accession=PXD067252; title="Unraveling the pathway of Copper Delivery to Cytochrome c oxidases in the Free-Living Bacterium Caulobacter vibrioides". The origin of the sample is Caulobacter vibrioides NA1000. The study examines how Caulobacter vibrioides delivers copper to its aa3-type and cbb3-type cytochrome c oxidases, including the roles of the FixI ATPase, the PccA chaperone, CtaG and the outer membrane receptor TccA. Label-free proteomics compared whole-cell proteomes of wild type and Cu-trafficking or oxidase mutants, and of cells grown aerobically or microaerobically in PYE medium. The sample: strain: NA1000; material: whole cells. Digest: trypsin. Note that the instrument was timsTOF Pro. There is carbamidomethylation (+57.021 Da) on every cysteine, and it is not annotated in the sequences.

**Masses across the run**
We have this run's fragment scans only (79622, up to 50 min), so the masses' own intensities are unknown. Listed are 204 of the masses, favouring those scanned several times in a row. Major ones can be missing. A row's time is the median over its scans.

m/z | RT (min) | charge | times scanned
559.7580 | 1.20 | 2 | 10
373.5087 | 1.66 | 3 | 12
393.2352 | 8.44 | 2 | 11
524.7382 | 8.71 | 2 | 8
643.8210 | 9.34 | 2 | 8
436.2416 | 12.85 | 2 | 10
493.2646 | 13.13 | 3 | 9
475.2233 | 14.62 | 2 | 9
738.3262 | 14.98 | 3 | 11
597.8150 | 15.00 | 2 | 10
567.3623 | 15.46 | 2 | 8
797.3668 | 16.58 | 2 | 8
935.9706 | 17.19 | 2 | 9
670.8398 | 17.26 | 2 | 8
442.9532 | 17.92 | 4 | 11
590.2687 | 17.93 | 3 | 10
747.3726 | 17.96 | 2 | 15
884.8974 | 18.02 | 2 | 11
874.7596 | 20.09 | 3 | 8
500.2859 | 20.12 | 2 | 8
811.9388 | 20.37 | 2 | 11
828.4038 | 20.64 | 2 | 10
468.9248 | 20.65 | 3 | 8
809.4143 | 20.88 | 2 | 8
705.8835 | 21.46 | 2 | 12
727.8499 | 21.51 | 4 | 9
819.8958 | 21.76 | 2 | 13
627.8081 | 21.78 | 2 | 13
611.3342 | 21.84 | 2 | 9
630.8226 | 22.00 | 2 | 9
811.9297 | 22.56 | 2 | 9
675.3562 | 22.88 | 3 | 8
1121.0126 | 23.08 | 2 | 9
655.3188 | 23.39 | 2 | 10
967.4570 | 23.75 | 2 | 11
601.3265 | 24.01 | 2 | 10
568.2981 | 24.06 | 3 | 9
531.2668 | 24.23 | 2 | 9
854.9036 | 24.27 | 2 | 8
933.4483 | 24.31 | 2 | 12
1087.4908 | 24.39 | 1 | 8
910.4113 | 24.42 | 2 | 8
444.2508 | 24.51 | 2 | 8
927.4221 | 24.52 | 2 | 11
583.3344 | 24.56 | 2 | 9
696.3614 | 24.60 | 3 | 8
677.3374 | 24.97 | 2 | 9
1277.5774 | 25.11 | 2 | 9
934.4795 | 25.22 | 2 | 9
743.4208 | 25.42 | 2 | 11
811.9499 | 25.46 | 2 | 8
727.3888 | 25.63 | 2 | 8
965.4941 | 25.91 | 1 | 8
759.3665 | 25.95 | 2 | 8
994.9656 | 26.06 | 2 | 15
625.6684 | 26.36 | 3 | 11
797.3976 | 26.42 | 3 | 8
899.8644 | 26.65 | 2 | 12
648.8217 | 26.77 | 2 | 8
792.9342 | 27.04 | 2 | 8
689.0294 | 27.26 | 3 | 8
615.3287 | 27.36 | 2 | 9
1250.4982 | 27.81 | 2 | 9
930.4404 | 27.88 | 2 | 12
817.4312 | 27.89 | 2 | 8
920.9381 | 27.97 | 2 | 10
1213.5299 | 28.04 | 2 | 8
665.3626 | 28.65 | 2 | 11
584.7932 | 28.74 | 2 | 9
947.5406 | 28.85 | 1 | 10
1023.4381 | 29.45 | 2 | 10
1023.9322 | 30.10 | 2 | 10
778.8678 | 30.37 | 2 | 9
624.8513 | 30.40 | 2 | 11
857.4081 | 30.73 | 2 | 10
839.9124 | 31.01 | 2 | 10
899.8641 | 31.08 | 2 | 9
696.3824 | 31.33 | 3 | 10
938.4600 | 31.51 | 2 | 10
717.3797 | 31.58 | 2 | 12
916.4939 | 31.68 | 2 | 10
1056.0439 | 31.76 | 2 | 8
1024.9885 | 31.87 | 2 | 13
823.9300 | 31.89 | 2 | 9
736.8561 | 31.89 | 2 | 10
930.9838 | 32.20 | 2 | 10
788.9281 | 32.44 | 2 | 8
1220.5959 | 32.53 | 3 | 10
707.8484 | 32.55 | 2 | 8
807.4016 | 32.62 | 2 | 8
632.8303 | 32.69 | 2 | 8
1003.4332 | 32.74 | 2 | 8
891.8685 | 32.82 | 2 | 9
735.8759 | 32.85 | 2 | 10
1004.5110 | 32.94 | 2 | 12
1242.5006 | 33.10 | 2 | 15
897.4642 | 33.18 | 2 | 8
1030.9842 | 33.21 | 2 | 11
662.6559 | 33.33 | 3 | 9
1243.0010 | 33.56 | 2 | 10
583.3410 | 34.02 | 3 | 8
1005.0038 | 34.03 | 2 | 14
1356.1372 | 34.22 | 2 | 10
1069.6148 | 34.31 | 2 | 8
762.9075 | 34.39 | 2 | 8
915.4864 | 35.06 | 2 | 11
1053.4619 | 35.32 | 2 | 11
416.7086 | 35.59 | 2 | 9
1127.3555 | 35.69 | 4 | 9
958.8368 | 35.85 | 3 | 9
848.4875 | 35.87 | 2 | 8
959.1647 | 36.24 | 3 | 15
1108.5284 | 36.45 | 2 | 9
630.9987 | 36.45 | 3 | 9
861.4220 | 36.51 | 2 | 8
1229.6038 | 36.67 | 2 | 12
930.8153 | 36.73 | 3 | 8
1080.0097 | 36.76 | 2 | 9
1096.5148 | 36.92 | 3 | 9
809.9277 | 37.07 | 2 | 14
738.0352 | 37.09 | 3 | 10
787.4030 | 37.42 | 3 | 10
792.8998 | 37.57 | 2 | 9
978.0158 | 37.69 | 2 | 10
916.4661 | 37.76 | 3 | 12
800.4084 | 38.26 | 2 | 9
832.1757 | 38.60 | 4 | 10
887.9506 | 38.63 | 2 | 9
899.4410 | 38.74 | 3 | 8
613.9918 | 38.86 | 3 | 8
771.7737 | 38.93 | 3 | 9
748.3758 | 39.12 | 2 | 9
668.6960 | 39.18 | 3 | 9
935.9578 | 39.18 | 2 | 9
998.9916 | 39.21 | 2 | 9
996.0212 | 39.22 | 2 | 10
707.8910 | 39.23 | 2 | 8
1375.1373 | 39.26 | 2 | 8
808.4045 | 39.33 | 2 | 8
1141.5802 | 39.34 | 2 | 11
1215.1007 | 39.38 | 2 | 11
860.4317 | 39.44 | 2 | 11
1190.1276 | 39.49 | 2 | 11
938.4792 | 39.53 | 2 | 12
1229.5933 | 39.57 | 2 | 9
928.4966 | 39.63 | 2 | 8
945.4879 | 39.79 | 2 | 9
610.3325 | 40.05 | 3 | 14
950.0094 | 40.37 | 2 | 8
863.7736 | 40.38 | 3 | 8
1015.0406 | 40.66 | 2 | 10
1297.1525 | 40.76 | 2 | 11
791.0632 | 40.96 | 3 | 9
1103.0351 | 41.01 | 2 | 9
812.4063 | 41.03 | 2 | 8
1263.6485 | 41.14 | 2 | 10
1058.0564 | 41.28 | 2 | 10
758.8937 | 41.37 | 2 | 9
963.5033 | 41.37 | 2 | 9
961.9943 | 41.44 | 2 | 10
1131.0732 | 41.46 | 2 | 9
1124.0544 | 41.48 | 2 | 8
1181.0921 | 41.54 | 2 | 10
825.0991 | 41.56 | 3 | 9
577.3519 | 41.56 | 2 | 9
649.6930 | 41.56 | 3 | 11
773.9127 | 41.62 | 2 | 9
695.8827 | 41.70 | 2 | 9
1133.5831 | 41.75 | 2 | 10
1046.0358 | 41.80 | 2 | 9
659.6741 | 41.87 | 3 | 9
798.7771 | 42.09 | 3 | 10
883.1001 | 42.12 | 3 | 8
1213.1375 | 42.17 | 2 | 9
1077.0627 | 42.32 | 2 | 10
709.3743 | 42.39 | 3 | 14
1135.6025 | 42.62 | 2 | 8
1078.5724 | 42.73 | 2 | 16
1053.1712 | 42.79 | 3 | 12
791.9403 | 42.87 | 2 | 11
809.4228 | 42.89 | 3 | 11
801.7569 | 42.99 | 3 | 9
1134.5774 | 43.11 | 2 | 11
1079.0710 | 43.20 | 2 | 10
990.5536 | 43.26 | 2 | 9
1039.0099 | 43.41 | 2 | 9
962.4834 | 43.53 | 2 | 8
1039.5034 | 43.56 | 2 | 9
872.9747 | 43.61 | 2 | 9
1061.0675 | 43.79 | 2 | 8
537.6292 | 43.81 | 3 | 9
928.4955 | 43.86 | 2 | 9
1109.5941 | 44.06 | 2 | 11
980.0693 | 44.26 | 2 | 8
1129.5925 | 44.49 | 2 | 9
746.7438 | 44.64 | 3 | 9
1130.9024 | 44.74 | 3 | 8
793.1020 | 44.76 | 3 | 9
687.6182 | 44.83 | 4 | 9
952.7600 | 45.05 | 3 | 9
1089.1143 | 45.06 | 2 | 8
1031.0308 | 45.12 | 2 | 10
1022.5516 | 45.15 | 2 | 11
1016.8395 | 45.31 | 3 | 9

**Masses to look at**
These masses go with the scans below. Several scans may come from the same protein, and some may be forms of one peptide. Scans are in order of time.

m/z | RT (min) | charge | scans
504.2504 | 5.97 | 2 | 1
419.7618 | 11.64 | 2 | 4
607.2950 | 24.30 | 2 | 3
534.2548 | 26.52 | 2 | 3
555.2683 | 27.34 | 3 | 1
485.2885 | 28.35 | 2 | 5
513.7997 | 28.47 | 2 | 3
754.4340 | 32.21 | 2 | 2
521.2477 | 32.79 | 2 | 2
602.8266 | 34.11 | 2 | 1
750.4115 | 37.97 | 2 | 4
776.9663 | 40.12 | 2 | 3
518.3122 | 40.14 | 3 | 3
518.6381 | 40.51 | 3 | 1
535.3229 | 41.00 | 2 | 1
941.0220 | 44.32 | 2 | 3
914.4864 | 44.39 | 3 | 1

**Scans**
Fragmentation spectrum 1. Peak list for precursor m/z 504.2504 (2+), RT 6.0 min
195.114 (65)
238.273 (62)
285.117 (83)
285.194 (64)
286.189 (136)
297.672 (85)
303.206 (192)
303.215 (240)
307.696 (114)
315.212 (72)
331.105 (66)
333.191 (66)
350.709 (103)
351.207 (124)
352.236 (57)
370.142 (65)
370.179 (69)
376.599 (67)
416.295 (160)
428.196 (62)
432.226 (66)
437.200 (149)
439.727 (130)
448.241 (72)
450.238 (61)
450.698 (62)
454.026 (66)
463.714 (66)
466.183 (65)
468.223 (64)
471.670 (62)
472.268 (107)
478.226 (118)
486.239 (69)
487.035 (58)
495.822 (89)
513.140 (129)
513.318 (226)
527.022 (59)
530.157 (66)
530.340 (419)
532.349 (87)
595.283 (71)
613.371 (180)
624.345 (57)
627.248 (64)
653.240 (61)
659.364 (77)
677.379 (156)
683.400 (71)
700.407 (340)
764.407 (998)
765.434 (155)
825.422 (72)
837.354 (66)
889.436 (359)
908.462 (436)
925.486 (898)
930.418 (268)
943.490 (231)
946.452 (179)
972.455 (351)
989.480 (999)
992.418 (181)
Putative peptide: ENSM[Oxidation]NIKR [confident, 99%]
Peak identities: 764.41 y6+, 530.34 y4+, 700.41 y6-CH4SO+, 303.22 y2+, 513.32 y4-NH3+, 416.30 y3+, 677.38 y5+, 286.19 y2-NH3+, 439.73 y7++

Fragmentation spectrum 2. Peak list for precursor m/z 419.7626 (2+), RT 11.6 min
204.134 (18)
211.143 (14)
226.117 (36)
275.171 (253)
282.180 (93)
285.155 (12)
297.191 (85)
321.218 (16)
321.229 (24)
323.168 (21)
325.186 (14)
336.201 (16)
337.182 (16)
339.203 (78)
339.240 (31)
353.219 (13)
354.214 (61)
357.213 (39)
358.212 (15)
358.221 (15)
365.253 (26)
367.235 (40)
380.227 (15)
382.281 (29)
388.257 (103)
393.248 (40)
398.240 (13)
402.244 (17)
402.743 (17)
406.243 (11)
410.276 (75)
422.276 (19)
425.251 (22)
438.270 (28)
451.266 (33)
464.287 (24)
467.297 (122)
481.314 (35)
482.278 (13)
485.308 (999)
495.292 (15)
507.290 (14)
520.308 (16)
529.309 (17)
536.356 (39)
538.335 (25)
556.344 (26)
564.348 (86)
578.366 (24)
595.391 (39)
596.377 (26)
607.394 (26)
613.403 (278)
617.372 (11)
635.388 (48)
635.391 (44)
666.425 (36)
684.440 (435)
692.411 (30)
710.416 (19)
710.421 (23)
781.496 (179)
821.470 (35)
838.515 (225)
Putative peptide: GPAKPIAGK [confident, 99%]
Peak identities: 485.31 y5+, 684.44 y7+, 613.40 y6+, 275.17 y3+, 838.52 precursor+, 781.50 y8+, 388.26 y4+, 282.18 internal-PIA, 564.35 b6+, 297.19 internal-PAK, 339.20 internal-PIAG, 410.28 internal-AKPI, 354.21 b4+, 635.39 b7+, 536.36 a6+, 226.12 b3+, 451.27 b5+, 339.24 internal-KPI, 692.41 b8+, 596.38 y6-NH3+, 607.39 a7+, 578.37 internal-PAKPIA, 204.13 y2+, 336.20 b4-H2O+, 337.18 b4-NH3+, 211.14 internal-PI, 617.37 b7-H2O+

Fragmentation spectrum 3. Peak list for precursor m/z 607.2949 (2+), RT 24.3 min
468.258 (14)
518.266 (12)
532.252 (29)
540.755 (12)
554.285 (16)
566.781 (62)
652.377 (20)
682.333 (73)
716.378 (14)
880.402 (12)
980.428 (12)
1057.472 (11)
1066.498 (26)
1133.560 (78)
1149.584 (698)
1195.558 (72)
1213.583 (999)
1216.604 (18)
Putative peptide: RLM[Oxidation]DLACYR [fairly confident, 90%]
Peak identities: 1213.58 precursor+, 682.33 y5+, 532.25 b4+, 652.38 b6-CH4SO+, 716.38 b6+, 468.26 b4-CH4SO+, 880.40 y7-CH4SO+, 1057.47 y8+

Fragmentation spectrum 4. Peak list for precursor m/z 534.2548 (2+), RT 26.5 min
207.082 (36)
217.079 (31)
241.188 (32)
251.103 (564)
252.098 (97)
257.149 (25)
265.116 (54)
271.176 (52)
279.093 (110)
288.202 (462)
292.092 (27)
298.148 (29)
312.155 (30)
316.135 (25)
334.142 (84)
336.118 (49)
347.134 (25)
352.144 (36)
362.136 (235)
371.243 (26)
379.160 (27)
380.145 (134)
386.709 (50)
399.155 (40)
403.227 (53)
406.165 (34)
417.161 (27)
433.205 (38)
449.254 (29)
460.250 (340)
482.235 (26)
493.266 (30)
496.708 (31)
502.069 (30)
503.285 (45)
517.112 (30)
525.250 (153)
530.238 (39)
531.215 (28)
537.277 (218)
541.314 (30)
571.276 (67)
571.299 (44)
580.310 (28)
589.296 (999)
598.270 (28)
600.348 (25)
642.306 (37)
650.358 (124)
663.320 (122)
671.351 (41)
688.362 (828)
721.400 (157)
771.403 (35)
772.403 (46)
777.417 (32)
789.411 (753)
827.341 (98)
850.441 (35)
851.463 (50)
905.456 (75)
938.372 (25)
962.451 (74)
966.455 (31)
Putative peptide: DYTVEGDLR [confident, 99%]
Peak identities: 589.30 y5+, 688.36 y6+, 789.41 y7+, 251.10 a2+, 288.20 y2+, 460.25 y4+, 362.14 b3-H2O+, 525.25 precursor-H2O++, 380.15 b3+, 279.09 b2+, 571.28 y5-H2O+, 265.12 internal-YT, 403.23 y3+, 271.18 y2-NH3+, 771.40 y7-H2O+

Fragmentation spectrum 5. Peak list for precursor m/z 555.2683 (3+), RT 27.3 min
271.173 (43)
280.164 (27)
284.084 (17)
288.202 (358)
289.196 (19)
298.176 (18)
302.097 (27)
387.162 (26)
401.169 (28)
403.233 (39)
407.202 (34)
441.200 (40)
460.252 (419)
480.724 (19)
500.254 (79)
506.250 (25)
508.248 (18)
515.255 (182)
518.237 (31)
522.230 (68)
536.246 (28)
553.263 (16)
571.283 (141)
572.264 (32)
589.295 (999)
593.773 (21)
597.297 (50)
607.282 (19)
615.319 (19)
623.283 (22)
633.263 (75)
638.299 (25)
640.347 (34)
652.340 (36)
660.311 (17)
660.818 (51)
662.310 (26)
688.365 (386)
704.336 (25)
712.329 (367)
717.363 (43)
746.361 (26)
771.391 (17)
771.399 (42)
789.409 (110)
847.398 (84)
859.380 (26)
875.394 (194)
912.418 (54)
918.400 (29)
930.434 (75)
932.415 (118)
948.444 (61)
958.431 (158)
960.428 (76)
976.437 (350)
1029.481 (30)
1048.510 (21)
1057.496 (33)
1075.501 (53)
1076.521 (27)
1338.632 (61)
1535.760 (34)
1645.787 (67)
Against scan 4, this peptide measures about 596.29 Da heavier. Shared peaks include scan 4's y2+, y3+, y4+, y5+, y6+ and y7+. Shifted by that mass: that scan's b2+ to 875.39 (b7+ here), b3+ to 976.44 (b8+ here).
Putative peptide: ETIDRD[Dehydrated]YTVEGDLR [leaning, 65%]; alternatively ETID[Dehydrated]RDYTVEGDLR [doubtful, 15%]
Peak identities under the best match: 589.30 y5+, 460.25 y4+, 688.37 y6+, 712.33 b6+, 288.20 y2+, 976.44 b8+, 875.39 b7+, 958.43 b8-H2O+, 571.28 y5-H2O+, 789.41 y7+, 847.40 a7+, 948.44 a8+, 1075.50 b9+, 660.82 y11++, 597.30 b5-H2O+, 717.36 y12++, 271.17 y2-NH3+, 771.40 y7-H2O+, 441.20 b4-H2O+, 403.23 y3+, 1057.50 b9-H2O+, 572.26 y5-NH3+, 518.24 internal-RD[Dehydrated]YT, 401.17 internal-VEGD, 302.10 internal-EGD, 593.77 b10-H2O++, 615.32 b5+

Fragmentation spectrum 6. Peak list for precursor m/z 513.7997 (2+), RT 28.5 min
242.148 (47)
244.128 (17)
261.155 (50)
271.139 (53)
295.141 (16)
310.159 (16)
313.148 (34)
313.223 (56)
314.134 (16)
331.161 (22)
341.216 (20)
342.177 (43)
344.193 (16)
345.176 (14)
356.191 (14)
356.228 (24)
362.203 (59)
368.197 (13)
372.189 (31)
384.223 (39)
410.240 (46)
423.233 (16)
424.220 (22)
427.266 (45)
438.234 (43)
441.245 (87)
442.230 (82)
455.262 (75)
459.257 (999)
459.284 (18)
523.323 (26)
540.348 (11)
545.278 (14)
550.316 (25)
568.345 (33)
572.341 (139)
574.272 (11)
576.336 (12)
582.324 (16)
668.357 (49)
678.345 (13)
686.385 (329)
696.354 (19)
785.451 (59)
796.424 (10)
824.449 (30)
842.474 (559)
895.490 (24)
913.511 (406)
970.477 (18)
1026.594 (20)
Putative peptide: IAGVNIPTNK [confident, 99%]
Peak identities: 459.26 y4+, 842.47 y8+, 913.51 y9+, 686.39 y6+, 572.34 y5+, 441.25 y4-H2O+, 442.23 y4-NH3+, 455.26 b5+, 785.45 y7+, 362.20 y3+, 313.22 a4+, 271.14 internal-GVN, 261.16 y2+, 242.15 b3+, 427.27 a5+, 342.18 internal-AGVN, 438.23 b5-NH3+, 384.22 y7-H2O++, 568.35 b6+, 1026.59 precursor+, 341.22 b4+, 244.13 y2-NH3+, 344.19 y3-H2O+, 345.18 y3-NH3+, 540.35 a6+

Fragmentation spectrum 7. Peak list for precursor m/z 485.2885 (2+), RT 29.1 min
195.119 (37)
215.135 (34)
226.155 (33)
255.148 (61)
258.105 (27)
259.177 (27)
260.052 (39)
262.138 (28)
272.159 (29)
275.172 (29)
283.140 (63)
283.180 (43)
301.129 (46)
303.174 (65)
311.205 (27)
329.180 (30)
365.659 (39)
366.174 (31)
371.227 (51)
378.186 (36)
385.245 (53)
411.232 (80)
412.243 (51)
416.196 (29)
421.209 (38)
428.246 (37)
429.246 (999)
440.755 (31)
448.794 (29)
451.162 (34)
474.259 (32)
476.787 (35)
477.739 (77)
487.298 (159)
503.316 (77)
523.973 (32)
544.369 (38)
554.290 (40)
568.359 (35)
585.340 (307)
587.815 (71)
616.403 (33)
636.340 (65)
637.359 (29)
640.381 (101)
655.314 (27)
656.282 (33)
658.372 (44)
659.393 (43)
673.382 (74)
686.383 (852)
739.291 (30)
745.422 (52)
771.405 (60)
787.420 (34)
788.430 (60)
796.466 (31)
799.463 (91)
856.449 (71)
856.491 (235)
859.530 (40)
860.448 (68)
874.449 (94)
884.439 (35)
Putative peptide: IGITGVPGAGK [confident, 99%]
Peak identities: 429.25 y5+, 686.38 y8+, 585.34 y7+, 856.49 y10+, 799.46 y9+, 283.14 internal-PGAG, 385.25 b4+, 371.23 internal-ITGV, 329.18 internal-GITG, 272.16 internal-GIT, 275.17 y3+

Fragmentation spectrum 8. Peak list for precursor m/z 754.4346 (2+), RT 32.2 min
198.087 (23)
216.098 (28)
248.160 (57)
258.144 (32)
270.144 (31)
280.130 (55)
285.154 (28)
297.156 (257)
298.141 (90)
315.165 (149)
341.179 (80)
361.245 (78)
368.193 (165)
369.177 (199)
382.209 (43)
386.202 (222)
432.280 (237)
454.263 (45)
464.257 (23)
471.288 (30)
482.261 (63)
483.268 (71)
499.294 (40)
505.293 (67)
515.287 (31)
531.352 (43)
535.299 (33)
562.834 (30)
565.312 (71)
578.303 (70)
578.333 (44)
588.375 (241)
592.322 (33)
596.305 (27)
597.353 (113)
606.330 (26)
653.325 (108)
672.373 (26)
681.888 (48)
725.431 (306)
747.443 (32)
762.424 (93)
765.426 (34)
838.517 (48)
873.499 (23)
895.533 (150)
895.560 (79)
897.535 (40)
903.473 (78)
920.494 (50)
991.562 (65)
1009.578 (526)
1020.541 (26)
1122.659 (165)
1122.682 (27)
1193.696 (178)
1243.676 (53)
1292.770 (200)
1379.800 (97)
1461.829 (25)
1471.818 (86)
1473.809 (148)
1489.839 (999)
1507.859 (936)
Putative peptide: QSVAINGIHGVALTK [confident, 99%]
Peak identities: 1507.86 precursor+, 1009.58 y10+, 725.43 y7+, 297.16 b3-H2O+, 588.38 y6+, 432.28 y4+, 386.20 b4+, 1292.77 y13+, 369.18 b4-NH3+, 1193.70 y12+, 368.19 b4-H2O+, 1122.66 y11+, 895.53 y9+, 315.17 b3+, 597.35 y12++, 653.33 b7-NH3+, 1379.80 y14+, 298.14 b3-NH3+, 903.47 b9-NH3+, 361.25 y3+, 565.31 b12-H2O++, 505.29 y10++, 991.56 y10-H2O+, 482.26 b5-NH3+, 248.16 y2+, 1243.68 b13-NH3+, 920.49 b9+, 681.89 y14-NH3++, 838.52 y8+, 531.35 y5+, 499.29 b5+, 765.43 b8-H2O+, 258.14 internal-SVA, 285.15 internal-ING, 216.10 b2+, 596.31 b6-NH3+, 672.37 b14-H2O++, 198.09 b2-H2O+

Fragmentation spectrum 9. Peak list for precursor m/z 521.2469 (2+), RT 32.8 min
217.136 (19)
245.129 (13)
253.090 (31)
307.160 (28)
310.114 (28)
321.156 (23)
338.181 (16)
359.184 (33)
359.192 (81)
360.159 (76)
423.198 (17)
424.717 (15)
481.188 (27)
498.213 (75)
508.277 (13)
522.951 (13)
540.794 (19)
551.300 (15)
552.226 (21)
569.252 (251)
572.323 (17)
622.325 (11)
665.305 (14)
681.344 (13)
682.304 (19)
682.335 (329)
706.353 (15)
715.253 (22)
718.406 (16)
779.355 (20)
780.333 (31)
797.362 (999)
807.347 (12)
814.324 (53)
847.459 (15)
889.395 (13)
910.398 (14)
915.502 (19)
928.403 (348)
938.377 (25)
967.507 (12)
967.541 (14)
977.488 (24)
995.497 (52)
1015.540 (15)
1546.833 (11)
Putative peptide: LMDLACYR [confident, 99%]
Peak identities: 797.36 y6+, 928.40 y7+, 682.34 y5+, 569.25 y4+, 360.16 b3+, 498.21 y3+, 780.33 y6-NH3+, 481.19 y3-NH3+, 321.16 y2-NH3+, 552.23 y4-NH3+, 779.36 y6-H2O+, 217.14 a2+, 338.18 y2+, 910.40 y7-H2O+, 665.31 y5-NH3+, 245.13 b2+

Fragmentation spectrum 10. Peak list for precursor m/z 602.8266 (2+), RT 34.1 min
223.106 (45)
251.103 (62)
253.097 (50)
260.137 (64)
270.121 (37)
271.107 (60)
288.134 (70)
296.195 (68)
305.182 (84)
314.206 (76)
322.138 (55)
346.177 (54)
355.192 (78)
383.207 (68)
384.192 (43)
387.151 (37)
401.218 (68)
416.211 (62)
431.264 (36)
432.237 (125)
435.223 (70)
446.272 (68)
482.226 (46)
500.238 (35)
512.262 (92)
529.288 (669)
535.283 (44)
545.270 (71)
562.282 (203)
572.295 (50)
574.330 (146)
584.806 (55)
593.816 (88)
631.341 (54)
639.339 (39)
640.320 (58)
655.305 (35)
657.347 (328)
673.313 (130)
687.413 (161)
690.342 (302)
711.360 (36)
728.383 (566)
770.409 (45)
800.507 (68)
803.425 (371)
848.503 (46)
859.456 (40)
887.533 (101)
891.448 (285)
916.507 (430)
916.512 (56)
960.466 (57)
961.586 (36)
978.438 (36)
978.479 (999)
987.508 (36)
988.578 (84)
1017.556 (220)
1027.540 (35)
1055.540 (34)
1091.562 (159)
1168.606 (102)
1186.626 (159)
Putative peptide: ILSYAQPAWR [confident, 99%]
Peak identities: 978.48 y8+, 529.29 y4+, 728.38 y6+, 657.35 y5+, 891.45 y7+, 1091.56 y9+, 432.24 y3+, 512.26 y4-NH3+, 593.82 precursor-H2O++, 314.21 b3+, 435.22 internal-LSYA, 296.20 b3-H2O+, 251.10 internal-SY, 640.32 y5-NH3+, 960.47 y8-H2O+, 322.14 internal-SYA, 223.11 internal-SY-CO, 711.36 y6-NH3+

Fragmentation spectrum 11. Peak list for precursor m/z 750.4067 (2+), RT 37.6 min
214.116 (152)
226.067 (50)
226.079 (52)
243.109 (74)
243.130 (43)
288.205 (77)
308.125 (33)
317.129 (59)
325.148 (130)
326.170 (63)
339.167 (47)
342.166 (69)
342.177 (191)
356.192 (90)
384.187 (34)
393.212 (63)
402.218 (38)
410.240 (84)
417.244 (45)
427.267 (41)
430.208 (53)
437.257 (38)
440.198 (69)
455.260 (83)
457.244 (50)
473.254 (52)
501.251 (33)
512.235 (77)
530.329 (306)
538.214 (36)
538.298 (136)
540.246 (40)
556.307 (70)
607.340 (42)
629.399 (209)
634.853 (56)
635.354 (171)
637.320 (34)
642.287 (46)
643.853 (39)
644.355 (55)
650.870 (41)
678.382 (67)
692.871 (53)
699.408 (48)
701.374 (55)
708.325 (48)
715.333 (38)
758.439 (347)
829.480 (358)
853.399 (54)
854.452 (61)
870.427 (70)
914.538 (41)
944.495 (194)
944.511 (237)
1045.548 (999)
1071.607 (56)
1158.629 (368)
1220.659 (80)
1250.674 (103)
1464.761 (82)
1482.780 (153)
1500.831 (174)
Putative peptide: VNQLTDAEVLQ[Deamidated]IR [confident, 99%]
Peak identities: 1045.55 y9+, 1158.63 y10+, 829.48 y7+, 758.44 y6+, 530.33 y4+, 944.51 y8+, 629.40 y5+, 342.18 b3+, 214.12 b2+, 538.30 b5-H2O+, 325.15 b3-NH3+, 356.19 internal-NQL, 455.26 b4+, 288.21 y2+, 243.11 internal-NQ, 556.31 b5+, 634.85 y11-H2O++, 644.36 y11++ M+1, 853.40 b8-H2O+, 417.24 y3+, 427.27 a4+, 643.85 y11++, 437.26 b4-H2O+

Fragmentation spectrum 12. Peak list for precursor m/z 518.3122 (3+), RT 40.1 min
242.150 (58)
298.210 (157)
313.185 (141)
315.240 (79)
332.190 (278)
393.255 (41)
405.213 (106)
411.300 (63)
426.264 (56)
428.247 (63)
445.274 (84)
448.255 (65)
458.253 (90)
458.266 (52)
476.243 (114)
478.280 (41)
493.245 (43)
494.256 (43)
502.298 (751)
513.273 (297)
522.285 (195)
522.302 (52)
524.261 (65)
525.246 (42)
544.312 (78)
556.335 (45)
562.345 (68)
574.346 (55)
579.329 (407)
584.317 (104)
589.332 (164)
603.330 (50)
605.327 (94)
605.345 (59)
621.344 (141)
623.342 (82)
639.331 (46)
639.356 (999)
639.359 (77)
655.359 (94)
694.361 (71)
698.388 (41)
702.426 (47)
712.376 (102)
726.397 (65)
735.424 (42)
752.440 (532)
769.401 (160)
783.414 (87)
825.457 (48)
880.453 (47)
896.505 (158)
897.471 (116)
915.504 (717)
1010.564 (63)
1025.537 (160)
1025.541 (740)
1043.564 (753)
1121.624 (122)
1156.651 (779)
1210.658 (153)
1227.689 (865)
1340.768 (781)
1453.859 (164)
Putative peptide: VLIALQYIHGIGQK [confident, 99%]
Peak identities: 639.36 y6+, 1227.69 y11+, 1340.77 y12+, 1156.65 y10+, 1043.56 y9+, 502.30 y5+, 915.50 y8+, 752.44 y7+, 332.19 y3+, 522.29 y9++, 1453.86 y13+, 298.21 internal-LIA, 1210.66 y11-NH3+, 313.19 internal-ALQ, 405.21 internal-LQY, 458.25 y8++, 445.27 y4+, 428.25 y4-NH3+, 242.15 internal-LQ

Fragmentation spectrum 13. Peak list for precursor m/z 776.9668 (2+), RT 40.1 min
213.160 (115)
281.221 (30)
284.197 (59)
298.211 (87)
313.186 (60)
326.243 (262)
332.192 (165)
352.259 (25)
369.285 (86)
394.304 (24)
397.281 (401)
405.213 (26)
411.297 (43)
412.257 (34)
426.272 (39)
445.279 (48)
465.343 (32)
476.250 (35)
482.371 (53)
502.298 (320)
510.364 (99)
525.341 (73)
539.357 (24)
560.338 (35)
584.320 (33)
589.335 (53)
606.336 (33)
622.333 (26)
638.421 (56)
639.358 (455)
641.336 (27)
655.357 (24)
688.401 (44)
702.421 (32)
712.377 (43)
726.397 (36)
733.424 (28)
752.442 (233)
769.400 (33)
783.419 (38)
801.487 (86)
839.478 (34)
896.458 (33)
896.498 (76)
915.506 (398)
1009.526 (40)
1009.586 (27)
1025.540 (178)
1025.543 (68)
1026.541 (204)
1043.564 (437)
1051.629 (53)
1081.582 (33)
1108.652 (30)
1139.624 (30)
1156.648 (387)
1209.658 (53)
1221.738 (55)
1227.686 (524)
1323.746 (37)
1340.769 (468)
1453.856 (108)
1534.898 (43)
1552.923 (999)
The same neutral mass as scan 12, at another charge and at about the same time. The peaks in common include that scan's y6+, y7+, y8+, y9+, y10+, y11+, y12+ and y13+.
Putative peptide: VLIALQYIHGIGQK [confident, 99%]
Peak identities: 1552.92 precursor+, 1227.69 y11+, 1340.77 y12+, 639.36 y6+, 1043.56 y9+, 397.28 b4+, 915.51 y8+, 1156.65 y10+, 502.30 y5+, 326.24 b3+, 752.44 y7+, 1026.54 y9-NH3+, 332.19 y3+, 213.16 b2+, 1453.86 y13+, 510.36 b5+, 298.21 internal-LIA, 801.49 b7+, 369.29 a4+, 313.19 internal-ALQ, 638.42 b6+, 1221.74 b11+, 482.37 a5+, 1051.63 b9+, 445.28 y4+, 411.30 internal-LIAL, 426.27 internal-IALQ, 1323.75 y12-NH3+, 476.25 internal-ALQY, 1108.65 b10+, 1139.62 y10-NH3+, 405.21 internal-LQY, 622.33 y6-NH3+

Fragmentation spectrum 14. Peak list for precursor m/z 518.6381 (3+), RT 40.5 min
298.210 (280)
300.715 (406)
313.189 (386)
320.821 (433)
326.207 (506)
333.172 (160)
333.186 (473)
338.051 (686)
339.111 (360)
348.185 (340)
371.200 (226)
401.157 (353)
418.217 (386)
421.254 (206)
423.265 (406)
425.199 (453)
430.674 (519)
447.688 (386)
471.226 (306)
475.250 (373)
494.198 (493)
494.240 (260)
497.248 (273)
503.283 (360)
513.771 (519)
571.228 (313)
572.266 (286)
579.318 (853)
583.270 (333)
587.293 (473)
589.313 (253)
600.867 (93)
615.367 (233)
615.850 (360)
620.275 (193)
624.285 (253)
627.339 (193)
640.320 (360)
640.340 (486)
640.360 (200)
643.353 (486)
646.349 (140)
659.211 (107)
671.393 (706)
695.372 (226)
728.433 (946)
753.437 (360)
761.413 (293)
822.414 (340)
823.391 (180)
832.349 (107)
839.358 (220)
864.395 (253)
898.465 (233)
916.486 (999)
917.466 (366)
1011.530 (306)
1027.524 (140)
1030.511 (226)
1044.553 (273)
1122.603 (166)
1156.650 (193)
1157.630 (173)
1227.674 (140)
Against scan 13, the neutral mass is about 0.97 Da heavier. Shifted by that mass: that scan's y3+ to 333.17, y5+ to 503.28, y6+ to 640.34, y8+ to 916.49, y9+ to 1044.55.
Putative peptide: VLIALQYIHGIGQ[Deamidated]K [fairly confident, 95%]
Peak identities: 916.49 y8+, 579.32 y10++, 640.34 y6+, 313.19 internal-ALQ, 503.28 y5+, 753.44 y7+, 298.21 internal-LIA, 1044.55 y9+, 421.25 internal-IHGI, 1157.63 y10+, 333.17 y3+, 1027.52 y9-NH3+

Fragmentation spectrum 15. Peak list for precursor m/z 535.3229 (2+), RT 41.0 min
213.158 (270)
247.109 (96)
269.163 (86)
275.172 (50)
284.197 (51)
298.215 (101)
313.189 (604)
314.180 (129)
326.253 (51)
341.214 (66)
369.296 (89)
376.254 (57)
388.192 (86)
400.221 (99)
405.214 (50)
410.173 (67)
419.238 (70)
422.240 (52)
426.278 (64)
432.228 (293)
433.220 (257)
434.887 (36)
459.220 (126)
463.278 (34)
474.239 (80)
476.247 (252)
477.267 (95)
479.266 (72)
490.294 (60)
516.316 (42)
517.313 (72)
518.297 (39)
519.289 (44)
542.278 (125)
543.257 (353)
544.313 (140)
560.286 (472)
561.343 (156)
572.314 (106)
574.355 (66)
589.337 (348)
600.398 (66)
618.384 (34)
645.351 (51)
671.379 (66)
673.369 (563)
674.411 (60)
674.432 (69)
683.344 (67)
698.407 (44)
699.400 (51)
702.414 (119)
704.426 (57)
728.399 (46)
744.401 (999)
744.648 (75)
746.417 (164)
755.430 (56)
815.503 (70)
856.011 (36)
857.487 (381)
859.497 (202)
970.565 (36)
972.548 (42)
Against scan 12, the neutral mass is about 483.28 Da lighter. Shifted by that mass: that scan's y7+ to 269.16 (y2+ here), y8+ to 432.23 (y3+ here), y9+ to 560.29 (y4+ here), y10+ to 673.37 (y5+ here), y11+ to 744.40 (y6+ here).
Putative peptide: VLIALQYIH [confident, 99%]
Peak identities: 744.40 y6+, 313.19 internal-ALQ, 673.37 y5+, 560.29 y4+, 857.49 y7+, 543.26 y4-NH3+, 432.23 y3+, 213.16 b2+, 476.25 internal-ALQY, 298.22 internal-LIA, 477.27 y8-NH3++, 269.16 y2+, 405.21 internal-LQY, 518.30 internal-LQYI, 970.57 y8+

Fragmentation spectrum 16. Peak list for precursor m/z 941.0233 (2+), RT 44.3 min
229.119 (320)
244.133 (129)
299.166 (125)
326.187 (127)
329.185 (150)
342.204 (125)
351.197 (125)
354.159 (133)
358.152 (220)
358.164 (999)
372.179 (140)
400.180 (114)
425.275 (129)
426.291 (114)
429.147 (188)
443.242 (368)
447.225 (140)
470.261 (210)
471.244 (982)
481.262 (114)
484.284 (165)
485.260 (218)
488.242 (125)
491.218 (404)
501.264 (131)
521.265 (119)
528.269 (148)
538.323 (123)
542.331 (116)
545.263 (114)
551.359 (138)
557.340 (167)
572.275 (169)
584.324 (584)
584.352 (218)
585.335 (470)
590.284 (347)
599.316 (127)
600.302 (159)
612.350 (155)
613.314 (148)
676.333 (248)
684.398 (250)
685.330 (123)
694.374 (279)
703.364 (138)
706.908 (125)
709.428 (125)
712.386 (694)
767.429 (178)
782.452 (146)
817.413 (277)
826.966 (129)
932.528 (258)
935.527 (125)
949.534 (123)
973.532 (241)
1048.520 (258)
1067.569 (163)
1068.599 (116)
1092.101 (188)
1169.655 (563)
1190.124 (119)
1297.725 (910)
Putative peptide: VEELIGAPVALLSTSPER [fairly confident, 90%]
Peak identities: 358.16 b3+, 471.24 b4+, 1297.73 y13+, 712.39 b7+, 584.32 b5+, 1169.66 y11+, 585.34 y11++, 229.12 b2+, 694.37 b7-H2O+, 684.40 a7+, 676.33 y6+, 973.53 y9+, 485.26 internal-EELI, 572.28 y5-NH3+, 372.18 internal-EEL, 826.97 y16++, 488.24 y4+

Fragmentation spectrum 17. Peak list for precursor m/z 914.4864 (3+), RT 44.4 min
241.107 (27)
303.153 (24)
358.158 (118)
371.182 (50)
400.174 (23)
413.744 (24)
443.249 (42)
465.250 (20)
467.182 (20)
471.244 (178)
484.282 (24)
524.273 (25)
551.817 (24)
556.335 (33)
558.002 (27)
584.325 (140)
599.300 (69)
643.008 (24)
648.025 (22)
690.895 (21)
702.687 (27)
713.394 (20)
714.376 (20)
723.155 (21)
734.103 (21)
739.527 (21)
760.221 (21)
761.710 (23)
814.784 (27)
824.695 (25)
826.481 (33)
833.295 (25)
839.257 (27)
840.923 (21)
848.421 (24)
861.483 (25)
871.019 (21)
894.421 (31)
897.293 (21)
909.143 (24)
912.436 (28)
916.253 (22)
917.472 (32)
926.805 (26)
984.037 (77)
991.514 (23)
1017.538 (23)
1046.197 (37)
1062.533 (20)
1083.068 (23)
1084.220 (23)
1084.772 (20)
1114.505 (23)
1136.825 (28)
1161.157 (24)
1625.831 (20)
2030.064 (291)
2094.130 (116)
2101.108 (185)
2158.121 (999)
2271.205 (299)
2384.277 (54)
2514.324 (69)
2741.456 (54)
Against scan 16, the neutral mass is about 860.41 Da heavier. The peaks in common include scan 16's b3+, b4+ and b5+. Shifted by that mass: that scan's y11+ to 2030.06 (y18+ here), y13+ to 2158.12 (y20+ here).
Putative peptide: VEELIGAPVALLSTSPERDDTILM[Oxidation]R [fairly confident, 90%]
Peak identities: 2158.12 y20+, 2271.21 y21+, 2030.06 y18+, 2101.11 y19+, 471.24 b4+, 584.33 b5+, 358.16 b3+, 2094.13 y20-CH4SO+, 2384.28 y22+, 443.25 a4+, 556.34 a5+, 917.47 y16++

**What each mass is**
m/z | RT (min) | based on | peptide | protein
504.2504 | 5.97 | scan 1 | ENSM[Oxidation]NIKR | rpsM
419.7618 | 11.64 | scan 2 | GPAKPIAGK | rpsM
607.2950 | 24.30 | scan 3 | RLM[Oxidation]DLACYR | rpsM
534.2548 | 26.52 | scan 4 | DYTVEGDLR | rpsM
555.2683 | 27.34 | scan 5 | ETIDRD[Dehydrated]YTVEGDLR (site uncertain) | rpsM
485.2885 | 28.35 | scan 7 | IGITGVPGAGK | CC_2483
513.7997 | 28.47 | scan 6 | IAGVNIPTNK | rpsM
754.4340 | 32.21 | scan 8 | QSVAINGIHGVALTK | purA
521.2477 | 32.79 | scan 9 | LMDLACYR | rpsM
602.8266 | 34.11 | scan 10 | ILSYAQPAWR | purA
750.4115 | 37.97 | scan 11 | VNQLTDAEVLQ[Deamidated]IR | rpsM
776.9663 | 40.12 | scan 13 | VLIALQYIHGIGQK | rpsM
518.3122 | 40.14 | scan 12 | VLIALQYIHGIGQK | rpsM
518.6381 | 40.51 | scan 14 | VLIALQYIHGIGQ[Deamidated]K | rpsM
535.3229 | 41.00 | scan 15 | VLIALQYIH | rpsM
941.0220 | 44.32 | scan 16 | VEELIGAPVALLSTSPER | purA
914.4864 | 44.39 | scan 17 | VEELIGAPVALLSTSPERDDTILM[Oxidation]R | purA

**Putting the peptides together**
- Scans 1, 2, 3, 4, 5, 6, 9, 11, 12, 13, 14 and 15: 10 peptides of Small ribosomal subunit protein uS13 (rpsM, B8H4F6). These scans cover residues 4-13, 15-28, 45-71, 73-88 and 112-120 of its 122 residues.
- Scans 8, 10, 16 and 17: 4 peptides of Adenylosuccinate synthetase (purA, B8H3C9). These scans cover residues 195-204, 315-329 and 399-423 of its 428 residues.